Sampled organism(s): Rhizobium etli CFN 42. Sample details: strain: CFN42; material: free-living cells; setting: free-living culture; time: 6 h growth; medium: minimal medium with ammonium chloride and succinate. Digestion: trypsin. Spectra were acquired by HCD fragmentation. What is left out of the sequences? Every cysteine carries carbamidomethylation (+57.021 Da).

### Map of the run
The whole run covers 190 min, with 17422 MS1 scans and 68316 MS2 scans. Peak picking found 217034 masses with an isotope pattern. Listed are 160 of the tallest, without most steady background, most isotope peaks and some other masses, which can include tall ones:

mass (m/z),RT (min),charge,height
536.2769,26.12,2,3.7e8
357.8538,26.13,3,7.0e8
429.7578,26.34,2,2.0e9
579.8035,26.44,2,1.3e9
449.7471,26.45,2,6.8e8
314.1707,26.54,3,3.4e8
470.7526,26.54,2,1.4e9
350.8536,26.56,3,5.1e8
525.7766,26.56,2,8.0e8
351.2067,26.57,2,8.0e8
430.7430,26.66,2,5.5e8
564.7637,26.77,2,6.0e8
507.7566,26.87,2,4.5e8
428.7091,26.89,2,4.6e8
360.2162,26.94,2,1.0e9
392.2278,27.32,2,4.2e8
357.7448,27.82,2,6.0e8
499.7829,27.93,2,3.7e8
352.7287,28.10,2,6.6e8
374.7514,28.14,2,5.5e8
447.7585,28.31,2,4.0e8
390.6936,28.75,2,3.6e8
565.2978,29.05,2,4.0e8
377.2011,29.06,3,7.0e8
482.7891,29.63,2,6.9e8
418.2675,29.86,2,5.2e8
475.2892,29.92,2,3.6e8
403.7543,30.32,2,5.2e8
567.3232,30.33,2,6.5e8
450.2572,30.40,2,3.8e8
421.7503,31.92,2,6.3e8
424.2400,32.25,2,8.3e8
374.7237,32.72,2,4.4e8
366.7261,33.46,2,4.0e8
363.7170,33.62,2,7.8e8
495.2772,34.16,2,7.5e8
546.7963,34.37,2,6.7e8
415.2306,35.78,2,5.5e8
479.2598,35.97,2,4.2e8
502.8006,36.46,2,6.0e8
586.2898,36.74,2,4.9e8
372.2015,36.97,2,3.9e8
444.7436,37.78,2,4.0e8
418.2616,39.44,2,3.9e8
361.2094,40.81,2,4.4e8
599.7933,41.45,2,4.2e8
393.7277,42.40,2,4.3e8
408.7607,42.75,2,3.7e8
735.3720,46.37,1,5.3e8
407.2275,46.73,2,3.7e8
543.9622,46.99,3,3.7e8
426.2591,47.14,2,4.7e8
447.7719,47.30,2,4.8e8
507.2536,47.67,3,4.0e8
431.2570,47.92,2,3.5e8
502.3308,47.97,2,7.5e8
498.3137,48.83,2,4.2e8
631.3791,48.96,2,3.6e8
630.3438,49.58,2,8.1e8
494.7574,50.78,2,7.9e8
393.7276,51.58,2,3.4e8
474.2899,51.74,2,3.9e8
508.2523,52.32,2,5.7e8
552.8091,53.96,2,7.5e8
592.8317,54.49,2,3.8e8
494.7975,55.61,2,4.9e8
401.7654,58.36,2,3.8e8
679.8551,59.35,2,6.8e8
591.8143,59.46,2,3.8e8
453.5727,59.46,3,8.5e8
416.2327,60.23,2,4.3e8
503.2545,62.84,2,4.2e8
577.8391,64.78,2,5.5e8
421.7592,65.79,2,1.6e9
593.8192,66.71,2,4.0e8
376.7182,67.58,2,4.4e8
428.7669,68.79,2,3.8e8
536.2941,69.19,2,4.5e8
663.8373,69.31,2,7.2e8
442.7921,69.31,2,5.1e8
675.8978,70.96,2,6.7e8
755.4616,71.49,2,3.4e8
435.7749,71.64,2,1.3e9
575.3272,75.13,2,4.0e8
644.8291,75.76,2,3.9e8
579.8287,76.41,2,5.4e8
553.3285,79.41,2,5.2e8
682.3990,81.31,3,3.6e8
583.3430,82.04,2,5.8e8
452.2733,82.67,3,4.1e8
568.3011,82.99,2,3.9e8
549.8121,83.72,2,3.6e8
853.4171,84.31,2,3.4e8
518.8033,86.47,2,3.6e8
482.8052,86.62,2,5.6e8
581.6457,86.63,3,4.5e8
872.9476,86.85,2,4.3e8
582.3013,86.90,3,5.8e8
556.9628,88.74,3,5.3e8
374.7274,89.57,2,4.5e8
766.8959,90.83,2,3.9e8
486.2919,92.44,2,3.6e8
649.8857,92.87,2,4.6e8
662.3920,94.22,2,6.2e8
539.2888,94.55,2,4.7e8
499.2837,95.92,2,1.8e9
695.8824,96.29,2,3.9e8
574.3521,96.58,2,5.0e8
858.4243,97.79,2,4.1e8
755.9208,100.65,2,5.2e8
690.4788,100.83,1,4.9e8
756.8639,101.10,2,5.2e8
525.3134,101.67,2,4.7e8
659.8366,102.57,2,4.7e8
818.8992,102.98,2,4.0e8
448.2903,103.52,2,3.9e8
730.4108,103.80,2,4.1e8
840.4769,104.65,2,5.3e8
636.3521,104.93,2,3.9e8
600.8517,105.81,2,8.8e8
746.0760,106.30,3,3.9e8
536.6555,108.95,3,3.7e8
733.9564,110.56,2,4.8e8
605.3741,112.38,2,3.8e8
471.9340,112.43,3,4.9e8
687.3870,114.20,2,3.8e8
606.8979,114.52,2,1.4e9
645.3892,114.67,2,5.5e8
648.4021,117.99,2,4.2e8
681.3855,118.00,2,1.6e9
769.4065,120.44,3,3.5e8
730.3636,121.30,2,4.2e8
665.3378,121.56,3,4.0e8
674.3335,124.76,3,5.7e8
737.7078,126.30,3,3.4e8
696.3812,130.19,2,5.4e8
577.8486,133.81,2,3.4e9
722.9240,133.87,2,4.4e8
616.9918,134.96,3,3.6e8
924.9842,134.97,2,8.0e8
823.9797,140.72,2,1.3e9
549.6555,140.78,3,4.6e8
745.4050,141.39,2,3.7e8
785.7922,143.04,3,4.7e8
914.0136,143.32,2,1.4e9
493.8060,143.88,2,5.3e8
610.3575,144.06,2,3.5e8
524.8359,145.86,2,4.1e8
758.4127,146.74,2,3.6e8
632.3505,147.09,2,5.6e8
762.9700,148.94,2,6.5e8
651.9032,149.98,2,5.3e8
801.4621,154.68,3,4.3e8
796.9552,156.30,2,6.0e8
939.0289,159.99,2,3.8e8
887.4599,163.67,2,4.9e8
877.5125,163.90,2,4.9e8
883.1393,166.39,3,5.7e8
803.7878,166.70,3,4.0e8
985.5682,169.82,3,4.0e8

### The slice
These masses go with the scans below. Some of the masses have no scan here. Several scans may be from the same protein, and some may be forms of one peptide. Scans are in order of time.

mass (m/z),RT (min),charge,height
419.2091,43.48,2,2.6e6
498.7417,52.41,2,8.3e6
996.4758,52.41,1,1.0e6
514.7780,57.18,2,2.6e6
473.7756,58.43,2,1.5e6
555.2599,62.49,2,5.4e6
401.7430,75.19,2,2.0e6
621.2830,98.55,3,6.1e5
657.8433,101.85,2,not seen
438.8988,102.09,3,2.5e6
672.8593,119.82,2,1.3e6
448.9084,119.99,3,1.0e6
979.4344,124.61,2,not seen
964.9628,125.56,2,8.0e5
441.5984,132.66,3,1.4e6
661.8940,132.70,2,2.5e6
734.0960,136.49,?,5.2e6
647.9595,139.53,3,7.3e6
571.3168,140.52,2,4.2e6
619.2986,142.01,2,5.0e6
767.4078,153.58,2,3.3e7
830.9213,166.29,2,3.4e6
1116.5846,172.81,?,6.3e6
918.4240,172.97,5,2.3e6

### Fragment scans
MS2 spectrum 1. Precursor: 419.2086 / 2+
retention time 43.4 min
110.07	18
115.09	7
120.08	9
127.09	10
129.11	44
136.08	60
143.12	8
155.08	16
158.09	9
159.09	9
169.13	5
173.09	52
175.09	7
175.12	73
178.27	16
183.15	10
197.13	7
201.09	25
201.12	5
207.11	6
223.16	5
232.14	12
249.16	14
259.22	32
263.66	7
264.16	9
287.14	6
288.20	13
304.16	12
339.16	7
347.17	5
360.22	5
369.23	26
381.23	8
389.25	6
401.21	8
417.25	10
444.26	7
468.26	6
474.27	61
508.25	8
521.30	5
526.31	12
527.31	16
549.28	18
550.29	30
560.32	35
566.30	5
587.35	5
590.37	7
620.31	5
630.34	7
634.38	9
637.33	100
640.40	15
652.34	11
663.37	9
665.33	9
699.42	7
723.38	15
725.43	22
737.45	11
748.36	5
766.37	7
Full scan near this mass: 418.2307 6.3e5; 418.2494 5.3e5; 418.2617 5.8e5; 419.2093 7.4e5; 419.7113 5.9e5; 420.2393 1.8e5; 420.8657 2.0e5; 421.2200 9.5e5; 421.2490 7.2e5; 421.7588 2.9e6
Peptide candidates:
#1 AEYGIER (0.99)
From: Hypothetical conserved membrane protein (RHE_CH01840, Q2K953)
Ion assignments:
637.33	y5
175.12	y1
474.27	y4
136.08	imm(Y)
173.09	a2
201.09	b2
304.16	y2
417.25	y3
158.09	y1-NH3
766.37	y6
287.14	y2-NH3
748.36	y6-H2O
620.31	y5-NH3

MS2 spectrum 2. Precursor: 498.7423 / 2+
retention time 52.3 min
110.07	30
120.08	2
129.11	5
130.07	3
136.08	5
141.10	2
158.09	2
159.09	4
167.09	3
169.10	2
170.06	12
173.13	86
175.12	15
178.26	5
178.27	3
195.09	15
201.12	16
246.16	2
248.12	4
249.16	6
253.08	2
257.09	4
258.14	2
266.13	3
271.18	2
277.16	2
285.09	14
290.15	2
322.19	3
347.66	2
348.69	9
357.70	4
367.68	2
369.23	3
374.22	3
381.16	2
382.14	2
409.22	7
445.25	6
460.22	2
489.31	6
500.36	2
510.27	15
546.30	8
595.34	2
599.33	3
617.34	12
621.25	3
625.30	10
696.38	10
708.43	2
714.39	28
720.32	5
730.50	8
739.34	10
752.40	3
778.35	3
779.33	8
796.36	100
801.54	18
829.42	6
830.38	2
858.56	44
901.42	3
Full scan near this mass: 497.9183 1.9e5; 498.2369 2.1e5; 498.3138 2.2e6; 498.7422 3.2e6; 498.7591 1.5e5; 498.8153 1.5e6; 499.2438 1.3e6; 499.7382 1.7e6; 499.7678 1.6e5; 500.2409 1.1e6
Peptide candidates:
#1 SLGNDTSFR (0.99)
From: Signal peptidase I (lepB, Q2KAE4)
Ion assignments:
796.36	y7
173.13	a2
201.12	b2
510.27	y4
175.12	y1
739.34	y6
625.30	y5
779.33	y7-NH3
409.22	y3
322.19	y2
778.35	y7-H2O
258.14	b3
120.08	imm(F)
158.09	y1-NH3

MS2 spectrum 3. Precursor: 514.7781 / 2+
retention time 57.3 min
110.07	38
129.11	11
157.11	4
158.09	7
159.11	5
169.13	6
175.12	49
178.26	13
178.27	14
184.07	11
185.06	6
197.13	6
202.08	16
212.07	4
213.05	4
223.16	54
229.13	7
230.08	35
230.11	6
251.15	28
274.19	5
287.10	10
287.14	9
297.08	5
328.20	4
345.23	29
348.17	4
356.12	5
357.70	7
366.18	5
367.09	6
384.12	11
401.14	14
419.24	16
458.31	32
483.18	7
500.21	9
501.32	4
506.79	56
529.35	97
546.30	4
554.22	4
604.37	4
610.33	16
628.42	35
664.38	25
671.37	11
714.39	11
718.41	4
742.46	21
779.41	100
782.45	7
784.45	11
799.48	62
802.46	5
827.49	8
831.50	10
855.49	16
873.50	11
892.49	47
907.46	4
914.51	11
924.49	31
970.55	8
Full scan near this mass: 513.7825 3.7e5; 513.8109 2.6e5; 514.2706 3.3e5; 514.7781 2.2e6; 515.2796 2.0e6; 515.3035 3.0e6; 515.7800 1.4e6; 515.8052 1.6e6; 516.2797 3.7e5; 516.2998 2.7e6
Peptide candidates:
#1 NDGNVAIAVR (0.99)
From: Hypothetical conserved membrane protein (RHE_CH01840, Q2K953)
Ion assignments:
529.35	y5
799.48	y8
175.12	y1
628.42	y6
230.08	b2
458.31	y4
345.23	y3
742.46	y7
202.08	a2
401.14	b4
384.12	b4-NH3
914.51	y9
287.10	b3
500.21	b5
782.45	y8-NH3
483.18	b5-NH3
158.09	y1-NH3
274.19	y2
157.11	y1-H2O
213.05	b2-NH3
212.07	b2-H2O
554.22	b6-NH3
328.20	y3-NH3
Probable co-eluting peptide: HIDYLVNR (2+), giving b2 251.15, b3 366.18, y4 501.32, y5 664.38, y6 779.41, y7 892.49

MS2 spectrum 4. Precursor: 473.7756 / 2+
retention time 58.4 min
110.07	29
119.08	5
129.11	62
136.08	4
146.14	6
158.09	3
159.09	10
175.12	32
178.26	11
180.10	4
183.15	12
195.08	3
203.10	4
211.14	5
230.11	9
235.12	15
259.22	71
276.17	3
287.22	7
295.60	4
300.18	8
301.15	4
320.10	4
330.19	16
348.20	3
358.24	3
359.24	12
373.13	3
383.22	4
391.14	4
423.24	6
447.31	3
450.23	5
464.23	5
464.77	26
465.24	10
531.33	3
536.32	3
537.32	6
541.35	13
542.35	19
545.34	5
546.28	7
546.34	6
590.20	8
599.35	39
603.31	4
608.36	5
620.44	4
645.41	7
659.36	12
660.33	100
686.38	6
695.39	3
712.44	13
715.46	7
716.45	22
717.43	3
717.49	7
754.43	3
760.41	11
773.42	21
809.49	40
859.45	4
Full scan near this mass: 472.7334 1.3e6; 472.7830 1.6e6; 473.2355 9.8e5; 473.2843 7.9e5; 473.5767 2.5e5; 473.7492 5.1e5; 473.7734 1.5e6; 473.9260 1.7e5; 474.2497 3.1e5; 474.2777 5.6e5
Peptide candidates:
#1 HPLPVLDR (0.45)
From: Dipeptide ABC transporter, ATP-binding protein (dppDch3, Q2K347), if the peptide is right
Ion assignments:
809.49	y7
599.35	y5
175.12	y1
110.07	imm(H)
464.77	precursor-H2O^2+
330.19	b3-H2O
235.12	b2
712.44	y6
300.18	y5^2+
348.20	b3
158.09	y1-NH3
754.43	b7-H2O

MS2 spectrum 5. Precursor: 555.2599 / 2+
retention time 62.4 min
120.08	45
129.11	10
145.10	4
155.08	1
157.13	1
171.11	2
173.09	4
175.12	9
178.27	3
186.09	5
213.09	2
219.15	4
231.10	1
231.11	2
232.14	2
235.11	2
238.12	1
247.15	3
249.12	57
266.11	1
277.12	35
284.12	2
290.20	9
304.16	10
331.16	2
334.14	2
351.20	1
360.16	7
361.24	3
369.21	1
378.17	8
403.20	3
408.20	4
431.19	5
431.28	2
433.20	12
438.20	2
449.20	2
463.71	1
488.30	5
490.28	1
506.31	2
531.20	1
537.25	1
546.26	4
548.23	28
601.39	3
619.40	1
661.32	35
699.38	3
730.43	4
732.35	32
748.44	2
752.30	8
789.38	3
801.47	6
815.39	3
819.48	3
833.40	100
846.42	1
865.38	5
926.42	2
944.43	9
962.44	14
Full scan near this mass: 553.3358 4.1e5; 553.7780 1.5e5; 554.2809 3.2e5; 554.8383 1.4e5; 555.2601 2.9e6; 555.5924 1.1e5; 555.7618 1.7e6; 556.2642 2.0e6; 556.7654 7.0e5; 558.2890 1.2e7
Peptide candidates:
#1 FETAIDEER (0.99)
From: Citramalate synthase (leuA1, Q2KAB4)
Ion assignments:
833.40	y7
249.12	a2
120.08	imm(F)
277.12	b2
661.32	y5
732.35	y6
548.23	y4
962.44	y8
433.20	y3
304.16	y2
944.43	y8-H2O
175.12	y1
378.17	b3
360.16	b3-H2O
431.19	b4-H2O
173.09	int TA
546.26	precursor-H2O^2+
145.10	int TA-CO
408.20	y7-H2O^2+
815.39	y7-H2O
213.09	int ET-H2O
449.20	b4
331.16	y5^2+
531.20	y4-NH3
231.10	int ET
155.08	int TA-H2O

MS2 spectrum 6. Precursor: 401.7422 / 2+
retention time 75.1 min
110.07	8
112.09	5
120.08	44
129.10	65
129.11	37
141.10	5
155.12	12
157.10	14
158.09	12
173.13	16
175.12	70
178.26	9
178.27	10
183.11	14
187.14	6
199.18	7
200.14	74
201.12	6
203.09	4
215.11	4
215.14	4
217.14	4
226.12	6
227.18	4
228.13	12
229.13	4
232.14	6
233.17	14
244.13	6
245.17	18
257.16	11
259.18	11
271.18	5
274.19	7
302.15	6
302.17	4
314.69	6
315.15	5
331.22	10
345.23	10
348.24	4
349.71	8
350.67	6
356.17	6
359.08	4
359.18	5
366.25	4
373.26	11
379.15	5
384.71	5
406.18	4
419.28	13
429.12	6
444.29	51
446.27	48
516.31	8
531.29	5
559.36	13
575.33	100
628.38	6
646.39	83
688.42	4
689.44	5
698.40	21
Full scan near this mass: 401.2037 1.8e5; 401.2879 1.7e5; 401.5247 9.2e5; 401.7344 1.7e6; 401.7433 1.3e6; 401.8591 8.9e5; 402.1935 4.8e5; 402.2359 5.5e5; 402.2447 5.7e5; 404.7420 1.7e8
Peptide candidates:
#1 GVSLTLGR (0.90)
From: Dipeptide ABC transporter, ATP-binding protein (dppDch3, Q2K347)
Ion assignments:
646.39	y6
175.12	y1
129.10	a2
446.27	y4
157.10	b2
559.36	y5
158.09	y1-NH3
345.23	y3
244.13	b3
226.12	b3-H2O
232.14	y2
314.69	y6-H2O^2+
271.18	y5-H2O^2+
112.09	imm(R-NH3)
215.11	y2-NH3
302.17	int SLT
Probable co-eluting peptide: NLMAVVR (2+), giving b2 228.13, y2 274.19, b3 359.18, y3 373.26, y4 444.29, y5 575.33, y6 688.42

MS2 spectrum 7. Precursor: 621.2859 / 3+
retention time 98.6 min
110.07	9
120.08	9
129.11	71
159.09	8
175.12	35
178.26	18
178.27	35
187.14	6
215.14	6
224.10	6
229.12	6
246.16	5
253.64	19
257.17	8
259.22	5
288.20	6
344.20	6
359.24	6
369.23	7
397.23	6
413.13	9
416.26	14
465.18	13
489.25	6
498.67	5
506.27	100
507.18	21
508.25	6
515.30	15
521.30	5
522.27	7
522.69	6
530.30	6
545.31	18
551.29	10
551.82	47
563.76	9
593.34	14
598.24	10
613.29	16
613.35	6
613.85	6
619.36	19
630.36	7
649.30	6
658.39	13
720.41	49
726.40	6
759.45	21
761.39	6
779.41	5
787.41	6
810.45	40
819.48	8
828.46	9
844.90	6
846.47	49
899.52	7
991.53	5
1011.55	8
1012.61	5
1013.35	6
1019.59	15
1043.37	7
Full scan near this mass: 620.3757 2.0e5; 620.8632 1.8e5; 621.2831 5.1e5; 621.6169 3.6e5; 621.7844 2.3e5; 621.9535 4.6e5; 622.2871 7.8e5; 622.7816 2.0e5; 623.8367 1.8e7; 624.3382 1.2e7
Peptide candidates: no reliable match

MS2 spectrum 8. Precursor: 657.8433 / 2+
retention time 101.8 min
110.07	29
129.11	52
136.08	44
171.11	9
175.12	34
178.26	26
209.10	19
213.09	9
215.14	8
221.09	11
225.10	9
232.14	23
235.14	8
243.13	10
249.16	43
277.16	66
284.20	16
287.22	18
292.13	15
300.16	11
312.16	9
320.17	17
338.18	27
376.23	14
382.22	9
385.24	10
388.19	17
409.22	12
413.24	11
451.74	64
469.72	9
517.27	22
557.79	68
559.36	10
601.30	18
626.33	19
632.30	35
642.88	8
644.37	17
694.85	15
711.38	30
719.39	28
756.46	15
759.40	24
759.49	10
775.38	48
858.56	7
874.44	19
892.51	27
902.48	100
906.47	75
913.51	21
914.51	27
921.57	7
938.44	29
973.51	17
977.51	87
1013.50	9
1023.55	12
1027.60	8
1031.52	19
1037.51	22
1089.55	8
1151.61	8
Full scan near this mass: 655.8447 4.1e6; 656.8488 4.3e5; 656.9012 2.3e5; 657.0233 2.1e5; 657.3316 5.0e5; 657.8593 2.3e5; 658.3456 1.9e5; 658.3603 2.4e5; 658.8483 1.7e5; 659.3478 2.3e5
Peptide candidates:
#1 LSHAFDELLNR (0.99)
From: Citramalate synthase (leuA1, Q2KAB4)
Ion assignments:
977.51	y8
906.47	y7
557.79	y9^2+
175.12	y1
110.07	imm(H)
338.18	b3
759.40	y6
601.30	y10^2+
644.37	y5
320.17	b3-H2O
409.22	b4

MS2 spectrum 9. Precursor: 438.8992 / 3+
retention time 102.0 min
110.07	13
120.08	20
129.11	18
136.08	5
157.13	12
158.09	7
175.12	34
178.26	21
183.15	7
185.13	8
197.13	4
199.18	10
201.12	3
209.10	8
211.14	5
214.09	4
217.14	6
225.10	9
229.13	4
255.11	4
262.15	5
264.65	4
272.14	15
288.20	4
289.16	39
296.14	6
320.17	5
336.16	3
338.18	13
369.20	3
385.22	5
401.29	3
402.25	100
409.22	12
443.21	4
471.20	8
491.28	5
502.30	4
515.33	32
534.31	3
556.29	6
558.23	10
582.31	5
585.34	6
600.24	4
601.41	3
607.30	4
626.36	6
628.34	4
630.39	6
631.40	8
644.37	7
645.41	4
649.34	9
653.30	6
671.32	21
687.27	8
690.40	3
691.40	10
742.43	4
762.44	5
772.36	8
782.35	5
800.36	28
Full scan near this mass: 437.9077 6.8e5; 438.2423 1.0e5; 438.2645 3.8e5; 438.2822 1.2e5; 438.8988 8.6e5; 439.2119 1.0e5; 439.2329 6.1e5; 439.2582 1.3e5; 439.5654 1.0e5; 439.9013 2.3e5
Same neutral mass as scan 8, in a different charge state and at about the same time. Recurring here: that scan's b3, b4, y1 and y5.
Peptide candidates:
#1 LSHAFDELLNR (0.99)
From: Citramalate synthase (leuA1, Q2KAB4)
Ion assignments:
402.25	y3
289.16	y2
175.12	y1
515.33	y4
800.36	b7
671.32	b6
120.08	imm(F)
272.14	y2-NH3
110.07	imm(H)
338.18	b3
409.22	b4
225.10	int SH
772.36	a7
209.10	int HA
471.20	int HAFD
644.37	y5
158.09	y1-NH3
556.29	b5
296.14	int SHA
653.30	b6-H2O
626.36	y5-H2O
782.35	b7-H2O
320.17	b3-H2O
385.22	y3-NH3
443.21	int SHAF
201.12	b2
336.16	b6^2+

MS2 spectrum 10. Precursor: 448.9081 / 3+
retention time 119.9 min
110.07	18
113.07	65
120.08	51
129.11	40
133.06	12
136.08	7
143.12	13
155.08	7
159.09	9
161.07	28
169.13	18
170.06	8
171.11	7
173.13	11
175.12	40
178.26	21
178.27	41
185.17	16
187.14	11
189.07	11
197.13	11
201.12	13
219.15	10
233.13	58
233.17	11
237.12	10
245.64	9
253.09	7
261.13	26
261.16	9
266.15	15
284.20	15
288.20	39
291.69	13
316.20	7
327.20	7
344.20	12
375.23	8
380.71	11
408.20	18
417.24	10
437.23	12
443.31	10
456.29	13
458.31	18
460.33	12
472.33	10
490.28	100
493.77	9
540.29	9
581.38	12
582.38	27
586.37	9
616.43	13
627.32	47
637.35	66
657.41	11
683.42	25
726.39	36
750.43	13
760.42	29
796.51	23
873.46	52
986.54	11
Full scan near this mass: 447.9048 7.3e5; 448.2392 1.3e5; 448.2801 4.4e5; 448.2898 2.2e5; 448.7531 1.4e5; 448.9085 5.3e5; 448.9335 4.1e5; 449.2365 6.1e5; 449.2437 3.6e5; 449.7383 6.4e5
Peptide candidates:
#1 GMGLIFVSHDLR (0.99)
From: Dipeptide ABC transporter, ATP-binding protein (dppDch3, Q2K347)
Ion assignments:
873.46	y7
120.08	imm(F)
627.32	y5
175.12	y1
288.20	y2
726.39	y6
161.07	a2
110.07	imm(H)
284.20	int GLI
437.23	y7^2+
189.07	b2
986.54	y8
540.29	y4
493.77	y8^2+
Probable co-eluting peptide: M[Oxidation]LFPFAR (2+), giving b2 261.13, b3 408.20, y4 490.28, y5 637.35, y6 750.43

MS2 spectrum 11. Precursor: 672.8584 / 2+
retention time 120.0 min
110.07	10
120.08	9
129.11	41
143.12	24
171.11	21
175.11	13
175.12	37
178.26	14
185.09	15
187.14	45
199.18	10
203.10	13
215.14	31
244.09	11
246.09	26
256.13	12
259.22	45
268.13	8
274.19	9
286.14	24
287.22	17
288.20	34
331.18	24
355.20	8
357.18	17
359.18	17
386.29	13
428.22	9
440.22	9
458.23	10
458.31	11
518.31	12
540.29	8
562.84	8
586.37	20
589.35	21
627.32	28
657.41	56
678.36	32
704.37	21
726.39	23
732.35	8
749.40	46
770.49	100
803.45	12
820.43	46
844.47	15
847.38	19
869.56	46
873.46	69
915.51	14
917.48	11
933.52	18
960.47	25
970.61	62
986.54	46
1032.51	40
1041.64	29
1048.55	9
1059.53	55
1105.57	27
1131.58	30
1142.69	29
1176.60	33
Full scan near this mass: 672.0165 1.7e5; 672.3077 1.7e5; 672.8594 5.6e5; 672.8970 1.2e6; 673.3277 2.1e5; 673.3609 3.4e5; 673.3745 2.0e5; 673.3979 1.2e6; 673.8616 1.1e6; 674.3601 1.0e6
The same neutral mass as scan 10, in a different charge state and at about the same time. The peaks in common include scan 10's y1, y2, y4, y5, y6, y7 and y8.
Peptide candidates:
#1 GMGLIFVSHDLR (0.99)
From: Dipeptide ABC transporter, ATP-binding protein (dppDch3, Q2K347)
Ion assignments:
873.46	y7
986.54	y8
175.12	y1
288.20	y2
627.32	y5
246.09	b3
331.18	a4
726.39	y6
359.18	b4
110.07	imm(H)
120.08	imm(F)
540.29	y4
Probable co-eluting peptide: AVAGDLAAGGEFLR (2+), giving b2 171.11, y6 678.36, y7 749.40, y8 820.43, y9 933.52, y10 1048.55, y11 1105.57, y12 1176.60

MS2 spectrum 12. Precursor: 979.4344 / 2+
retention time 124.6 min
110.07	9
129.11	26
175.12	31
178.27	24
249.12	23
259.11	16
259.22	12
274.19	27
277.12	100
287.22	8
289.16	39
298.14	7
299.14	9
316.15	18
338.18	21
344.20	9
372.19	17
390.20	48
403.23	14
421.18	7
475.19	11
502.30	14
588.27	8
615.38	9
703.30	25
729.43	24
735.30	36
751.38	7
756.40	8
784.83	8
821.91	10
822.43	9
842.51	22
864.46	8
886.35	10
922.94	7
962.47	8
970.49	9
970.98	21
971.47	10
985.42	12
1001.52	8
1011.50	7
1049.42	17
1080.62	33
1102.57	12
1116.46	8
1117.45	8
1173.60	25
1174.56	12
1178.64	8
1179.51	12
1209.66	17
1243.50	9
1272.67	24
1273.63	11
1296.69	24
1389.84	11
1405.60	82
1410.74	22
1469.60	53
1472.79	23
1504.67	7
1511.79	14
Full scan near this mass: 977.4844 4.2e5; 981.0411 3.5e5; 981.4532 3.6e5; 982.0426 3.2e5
Peptide candidates:
#1 EFIVPEGHYFM[Oxidation]MGDNR (0.60)
#2 EFIVPEGHYFMM[Oxidation]GDNR (0.40)
From: Signal peptidase I (lepB, Q2KAE4)
Ion assignments under the best match:
277.12	b2
1405.60	y12-CH4SO
1469.60	y12
390.20	b3
289.16	y2
735.30	y12^2+
175.12	y1
703.30	y12-CH4SO^2+
249.12	a2
372.19	b3-H2O
1049.42	y8
259.11	b2-H2O
985.42	y8-CH4SO
1179.51	y10-CH4SO
886.35	y7
1243.50	y10
110.07	imm(H)
784.83	y13^2+
421.18	int PEGH
1504.67	y13-CH4SO

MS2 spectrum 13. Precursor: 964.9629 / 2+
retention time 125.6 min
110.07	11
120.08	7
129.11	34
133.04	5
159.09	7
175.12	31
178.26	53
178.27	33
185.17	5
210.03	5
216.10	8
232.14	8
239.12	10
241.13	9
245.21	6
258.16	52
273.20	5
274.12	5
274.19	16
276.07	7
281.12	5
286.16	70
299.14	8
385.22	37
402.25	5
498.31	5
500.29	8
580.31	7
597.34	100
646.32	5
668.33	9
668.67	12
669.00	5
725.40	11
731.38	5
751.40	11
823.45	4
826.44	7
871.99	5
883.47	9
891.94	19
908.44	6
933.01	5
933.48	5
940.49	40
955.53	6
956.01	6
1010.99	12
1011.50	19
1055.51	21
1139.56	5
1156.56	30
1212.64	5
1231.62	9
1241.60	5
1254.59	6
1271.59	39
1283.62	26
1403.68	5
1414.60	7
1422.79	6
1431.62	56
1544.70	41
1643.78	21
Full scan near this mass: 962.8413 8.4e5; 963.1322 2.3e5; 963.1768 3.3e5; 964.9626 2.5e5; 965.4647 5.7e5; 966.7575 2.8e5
Peptide candidates:
#1 WVVLCDTN[Deamidated]GGTQPPEVR (0.99)
From: Citramalate synthase (leuA1, Q2KAB4)
Ion assignments:
597.34	y5
286.16	b2
1431.62	y13
258.16	a2
1544.70	y14
940.49	y9
1271.59	y12
385.22	b3
175.12	y1
1156.56	y11
1055.51	y10
1643.78	y15
274.19	y2
725.40	y6
883.47	y8
500.29	y4
216.10	int GGT
159.09	imm(W)
276.07	int CD
826.44	y7
580.31	y5-NH3
1414.60	y13-NH3
498.31	b4
274.12	int LC
133.04	imm(C(cam))

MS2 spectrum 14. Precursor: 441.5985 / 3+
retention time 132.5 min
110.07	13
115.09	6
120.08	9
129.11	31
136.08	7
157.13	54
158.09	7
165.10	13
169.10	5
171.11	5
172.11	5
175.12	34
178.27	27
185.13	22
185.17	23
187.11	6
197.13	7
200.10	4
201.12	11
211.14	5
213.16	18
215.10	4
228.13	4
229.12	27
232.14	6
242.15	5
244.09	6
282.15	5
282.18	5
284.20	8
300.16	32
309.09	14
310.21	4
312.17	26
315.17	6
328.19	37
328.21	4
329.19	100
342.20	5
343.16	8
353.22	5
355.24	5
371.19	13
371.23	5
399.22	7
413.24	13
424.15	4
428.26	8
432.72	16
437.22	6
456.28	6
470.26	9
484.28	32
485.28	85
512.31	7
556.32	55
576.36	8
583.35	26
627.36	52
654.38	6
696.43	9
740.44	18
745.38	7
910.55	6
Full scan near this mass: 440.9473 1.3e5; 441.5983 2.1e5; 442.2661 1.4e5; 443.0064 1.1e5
Peptide candidates:
#1 AIVEAVIAAGVPGR (0.99)
From: Citramalate synthase (leuA1, Q2KAB4)
Ion assignments:
329.19	y3
485.28	y5
556.32	y6
157.13	a2
627.36	y7
175.12	y1
300.16	int VEA
484.28	b5
229.12	int VE
583.35	b6
312.17	y3-NH3
185.17	int IV-CO
185.13	b2
740.44	y8
213.16	int IV
165.10	y3^2+
413.24	b4
201.12	int VE-CO
696.43	b7
284.20	b3
428.26	y4
197.13	int VP
158.09	y1-NH3
399.22	int VEAV
232.14	y2
910.55	y10
456.28	a5
355.24	int AVIA
342.20	int IVE
171.11	int AV
282.15	int VEA-H2O
228.13	int AGV
200.10	int AAG

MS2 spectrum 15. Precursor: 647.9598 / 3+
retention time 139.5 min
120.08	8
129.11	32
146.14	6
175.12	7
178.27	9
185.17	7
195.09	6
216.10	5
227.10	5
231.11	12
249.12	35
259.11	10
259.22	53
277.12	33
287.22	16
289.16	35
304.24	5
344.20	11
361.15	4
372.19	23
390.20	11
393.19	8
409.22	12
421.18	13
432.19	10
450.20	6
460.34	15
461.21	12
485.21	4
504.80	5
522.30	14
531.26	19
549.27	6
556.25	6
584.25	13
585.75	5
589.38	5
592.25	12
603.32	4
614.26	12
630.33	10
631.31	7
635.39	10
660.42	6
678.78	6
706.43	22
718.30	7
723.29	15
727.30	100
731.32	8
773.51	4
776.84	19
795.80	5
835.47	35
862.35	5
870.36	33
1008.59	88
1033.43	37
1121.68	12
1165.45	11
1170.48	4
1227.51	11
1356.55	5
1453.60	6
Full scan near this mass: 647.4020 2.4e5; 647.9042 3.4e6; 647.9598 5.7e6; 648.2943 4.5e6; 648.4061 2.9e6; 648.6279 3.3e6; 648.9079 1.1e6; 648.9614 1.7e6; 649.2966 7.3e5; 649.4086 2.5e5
Peptide candidates:
#1 EFIVPEGHYFMMGDNR (0.99)
From: Signal peptidase I (lepB, Q2KAE4)
Ion assignments:
727.30	y12^2+
1033.43	y8
289.16	y2
249.12	a2
870.36	y7
277.12	b2
372.19	b3-H2O
776.84	y13^2+
723.29	y6
421.18	int PEGH
584.25	int PEGHY
592.25	y5
614.26	y10^2+
461.21	y4
390.20	b3
1227.51	y10
259.11	b2-H2O
120.08	imm(F)
731.32	int PEGHYF
175.12	y1
718.30	y12-H2O^2+
195.09	int GH
678.78	y11^2+
1453.60	y12
585.75	y9^2+
227.10	int PE
1356.55	y11
1170.48	y9

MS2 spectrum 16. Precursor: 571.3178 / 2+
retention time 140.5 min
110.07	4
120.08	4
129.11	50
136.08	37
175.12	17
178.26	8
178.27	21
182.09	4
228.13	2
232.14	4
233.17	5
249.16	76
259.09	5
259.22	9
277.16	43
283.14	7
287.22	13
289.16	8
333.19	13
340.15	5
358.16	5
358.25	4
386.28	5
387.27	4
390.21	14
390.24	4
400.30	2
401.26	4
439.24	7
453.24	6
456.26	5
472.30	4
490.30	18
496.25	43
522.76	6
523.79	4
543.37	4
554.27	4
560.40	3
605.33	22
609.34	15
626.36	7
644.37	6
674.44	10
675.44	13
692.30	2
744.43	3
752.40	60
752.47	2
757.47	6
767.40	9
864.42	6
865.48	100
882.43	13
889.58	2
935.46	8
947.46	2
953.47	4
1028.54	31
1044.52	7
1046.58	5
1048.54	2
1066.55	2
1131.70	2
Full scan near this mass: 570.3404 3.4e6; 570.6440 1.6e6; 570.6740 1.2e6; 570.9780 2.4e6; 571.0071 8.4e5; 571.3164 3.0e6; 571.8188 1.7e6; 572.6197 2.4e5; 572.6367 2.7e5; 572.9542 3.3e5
Peptide candidates:
#1 IYLFDTTLR (0.99)
From: Citramalate synthase (leuA1, Q2KAB4)
Ion assignments:
865.48	y7
249.16	a2
752.40	y6
277.16	b2
136.08	imm(Y)
1028.54	y8
605.33	y5
490.30	y4
175.12	y1
120.08	imm(F)
390.24	b3

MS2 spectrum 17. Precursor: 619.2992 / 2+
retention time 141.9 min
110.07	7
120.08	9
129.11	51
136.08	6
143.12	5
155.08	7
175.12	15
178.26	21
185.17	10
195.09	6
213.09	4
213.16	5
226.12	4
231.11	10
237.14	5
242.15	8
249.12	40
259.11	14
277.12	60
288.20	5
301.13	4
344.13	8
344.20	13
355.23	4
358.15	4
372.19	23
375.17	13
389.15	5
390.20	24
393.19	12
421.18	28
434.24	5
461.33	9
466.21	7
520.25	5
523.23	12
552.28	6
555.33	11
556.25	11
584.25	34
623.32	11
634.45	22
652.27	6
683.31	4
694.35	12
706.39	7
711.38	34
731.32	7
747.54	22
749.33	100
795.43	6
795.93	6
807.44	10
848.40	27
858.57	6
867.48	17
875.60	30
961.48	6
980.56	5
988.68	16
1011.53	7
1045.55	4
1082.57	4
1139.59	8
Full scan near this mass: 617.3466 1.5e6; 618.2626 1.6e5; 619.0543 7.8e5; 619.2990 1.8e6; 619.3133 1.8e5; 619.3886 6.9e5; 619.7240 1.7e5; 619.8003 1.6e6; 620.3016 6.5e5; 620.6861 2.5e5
Relative to scan 15, the neutral mass is about 704.27 Da lighter. Shared peaks include that scan's b2 and b3. Shifted by that mass, divided by the ion's charge: scan 15's y9 to 466.21 (y3 here), y10 to 523.23 (y4 here), y11 to 652.27 (y5 here), y12 to 749.33 (y6 here), y12^2+ to 375.17 (y6^2+ here).
Peptide candidates:
#1 EFIVPEGHYF (0.99)
From: Signal peptidase I (lepB, Q2KAE4)
Ion assignments:
749.33	y6
277.12	b2
249.12	a2
584.25	int PEGHY
421.18	int PEGH
848.40	y7
390.20	b3
372.19	b3-H2O
259.11	b2-H2O
375.17	y6^2+
523.23	y4
120.08	imm(F)
466.21	y3
731.32	y6-H2O
110.07	imm(H)
136.08	imm(Y)
652.27	y5
961.48	y8
358.15	int GHY

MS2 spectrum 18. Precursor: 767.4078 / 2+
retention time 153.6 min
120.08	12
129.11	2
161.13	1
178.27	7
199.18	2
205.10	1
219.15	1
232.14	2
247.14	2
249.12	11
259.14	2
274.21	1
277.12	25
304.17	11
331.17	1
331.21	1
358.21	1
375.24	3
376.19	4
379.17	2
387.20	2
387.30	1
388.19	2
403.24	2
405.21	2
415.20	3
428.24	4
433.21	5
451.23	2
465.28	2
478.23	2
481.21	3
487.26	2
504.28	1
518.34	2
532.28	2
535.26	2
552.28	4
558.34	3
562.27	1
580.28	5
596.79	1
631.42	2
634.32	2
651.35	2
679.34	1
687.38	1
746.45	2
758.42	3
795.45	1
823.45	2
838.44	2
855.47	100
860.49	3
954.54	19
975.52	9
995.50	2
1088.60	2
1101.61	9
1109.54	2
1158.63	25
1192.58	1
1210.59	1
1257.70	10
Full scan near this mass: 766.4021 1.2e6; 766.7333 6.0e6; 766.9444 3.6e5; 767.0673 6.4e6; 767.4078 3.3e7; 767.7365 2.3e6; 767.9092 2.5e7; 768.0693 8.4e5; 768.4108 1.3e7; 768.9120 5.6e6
Peptide candidates:
#1 FEVGFVPAENLVGR (0.99)
From: Signal peptidase I (lepB, Q2KAE4)
Ion assignments:
855.47	y8
277.12	b2
1158.63	y11
954.54	y9
120.08	imm(F)
304.17	int VGF
249.12	a2
1257.70	y12
1101.61	y10
433.21	b4
580.28	b5
552.28	a5
428.24	y8^2+
376.19	b3
558.34	y5
415.20	b4-H2O
758.42	y7
232.14	y2
838.44	y8-NH3
403.24	int VGFV
247.14	int FV
405.21	a4
651.35	a6
205.10	int GF
562.27	b5-H2O
219.15	int FV-CO
679.34	b6
687.38	y6
331.21	y3

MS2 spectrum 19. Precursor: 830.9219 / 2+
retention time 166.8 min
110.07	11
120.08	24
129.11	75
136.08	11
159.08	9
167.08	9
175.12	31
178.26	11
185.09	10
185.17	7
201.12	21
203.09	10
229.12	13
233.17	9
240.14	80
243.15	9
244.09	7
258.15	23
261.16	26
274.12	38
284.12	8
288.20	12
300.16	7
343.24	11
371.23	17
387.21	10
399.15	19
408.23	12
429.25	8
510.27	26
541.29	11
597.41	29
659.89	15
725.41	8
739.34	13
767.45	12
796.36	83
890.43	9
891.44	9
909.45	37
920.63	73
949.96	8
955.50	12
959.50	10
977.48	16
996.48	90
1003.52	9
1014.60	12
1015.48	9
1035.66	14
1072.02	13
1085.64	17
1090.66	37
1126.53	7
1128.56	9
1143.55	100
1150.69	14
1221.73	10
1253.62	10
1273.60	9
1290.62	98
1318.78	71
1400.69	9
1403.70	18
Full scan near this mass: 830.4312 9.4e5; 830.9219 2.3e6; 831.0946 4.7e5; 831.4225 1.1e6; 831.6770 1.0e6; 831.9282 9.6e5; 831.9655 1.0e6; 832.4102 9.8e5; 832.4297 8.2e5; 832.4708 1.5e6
Compared with scan 2, the neutral mass is about 664.36 Da heavier. Shared peaks include scan 2's y1, y4, y6 and y7.
Peptide candidates:
#1 ASVIFFSLGNDTSFR (0.99)
From: Signal peptidase I (lepB, Q2KAE4)
Ion assignments:
1143.55	y10
1290.62	y11
996.48	y9
796.36	y7
240.14	b3-H2O
909.45	y8
175.12	y1
510.27	y4
120.08	imm(F)
258.15	b3
201.12	int SL
1403.70	y12
371.23	b4
739.34	y6
408.23	int IFF
343.24	a4
891.44	y8-H2O
159.08	b2
1126.53	y10-NH3

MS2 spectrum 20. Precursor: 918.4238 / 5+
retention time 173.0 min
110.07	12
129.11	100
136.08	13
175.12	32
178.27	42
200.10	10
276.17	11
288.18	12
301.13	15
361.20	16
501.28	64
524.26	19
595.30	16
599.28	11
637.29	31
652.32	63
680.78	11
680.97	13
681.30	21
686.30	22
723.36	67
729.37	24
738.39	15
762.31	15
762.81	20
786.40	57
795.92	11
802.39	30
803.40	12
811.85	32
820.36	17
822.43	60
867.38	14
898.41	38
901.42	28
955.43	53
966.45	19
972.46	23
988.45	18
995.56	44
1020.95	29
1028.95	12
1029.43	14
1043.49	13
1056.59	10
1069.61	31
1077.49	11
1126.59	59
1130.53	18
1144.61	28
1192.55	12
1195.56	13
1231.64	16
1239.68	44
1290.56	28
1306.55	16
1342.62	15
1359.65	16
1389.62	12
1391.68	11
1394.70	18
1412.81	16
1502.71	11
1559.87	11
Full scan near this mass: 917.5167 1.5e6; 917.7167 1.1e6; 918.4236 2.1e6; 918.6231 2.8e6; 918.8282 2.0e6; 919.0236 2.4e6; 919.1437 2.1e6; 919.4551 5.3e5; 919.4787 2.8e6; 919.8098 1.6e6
Peptide candidates: no confident match

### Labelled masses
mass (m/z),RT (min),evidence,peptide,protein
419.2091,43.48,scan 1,AEYGIER,Hypothetical conserved membrane protein (Q2K953)
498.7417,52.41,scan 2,SLGNDTSFR,lepB
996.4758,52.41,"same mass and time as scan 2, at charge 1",SLGNDTSFR,lepB
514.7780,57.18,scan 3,NDGNVAIAVR,Hypothetical conserved membrane protein (Q2K953)
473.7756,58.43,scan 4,HPLPVLDR (only a guess),"dppDch3, if the peptide is right"
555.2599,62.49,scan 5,FETAIDEER,leuA1
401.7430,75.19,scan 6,GVSLTLGR,dppDch3
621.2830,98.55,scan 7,not assigned,-
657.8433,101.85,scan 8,LSHAFDELLNR,leuA1
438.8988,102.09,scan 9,LSHAFDELLNR,leuA1
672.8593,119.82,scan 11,GMGLIFVSHDLR,dppDch3
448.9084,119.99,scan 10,GMGLIFVSHDLR,dppDch3
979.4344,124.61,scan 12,EFIVPEGHYFM[Oxidation]MGDNR (site uncertain),lepB
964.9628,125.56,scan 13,WVVLCDTN[Deamidated]GGTQPPEVR,leuA1
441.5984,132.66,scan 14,AIVEAVIAAGVPGR,leuA1
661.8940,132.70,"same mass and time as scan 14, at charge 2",AIVEAVIAAGVPGR,leuA1
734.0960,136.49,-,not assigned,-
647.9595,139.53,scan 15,EFIVPEGHYFMMGDNR,lepB
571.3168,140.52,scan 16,IYLFDTTLR,leuA1
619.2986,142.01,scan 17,EFIVPEGHYF,lepB
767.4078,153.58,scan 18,FEVGFVPAENLVGR,lepB
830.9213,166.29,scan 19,ASVIFFSLGNDTSFR,lepB
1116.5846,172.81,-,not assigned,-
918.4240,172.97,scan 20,not assigned,-

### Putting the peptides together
- Scans 1 and 3: 2 peptides of Hypothetical conserved membrane protein (RHE_CH01840, Q2K953). These scans cover residues 140-146 and 162-171 of its 196 residues.
- Scans 2, 12, 15, 17, 18 and 19: 5 peptides of Signal peptidase I (lepB, Q2KAE4). These scans cover residues 177-192 and 200-228 of its 247 residues.
- Scans 5, 8, 9, 13, 14 and 16: 5 peptides of Citramalate synthase (leuA1, Q2KAB4). These scans cover residues 5-13, 170-200, 261-269 and 276-286 of its 537 residues.
- Scans 6, 10 and 11: 2 peptides of Dipeptide ABC transporter, ATP-binding protein (dppDch3, Q2K347). These scans cover residues 26-33 and 204-215 of its 277 residues. Scan 4 may belong here too.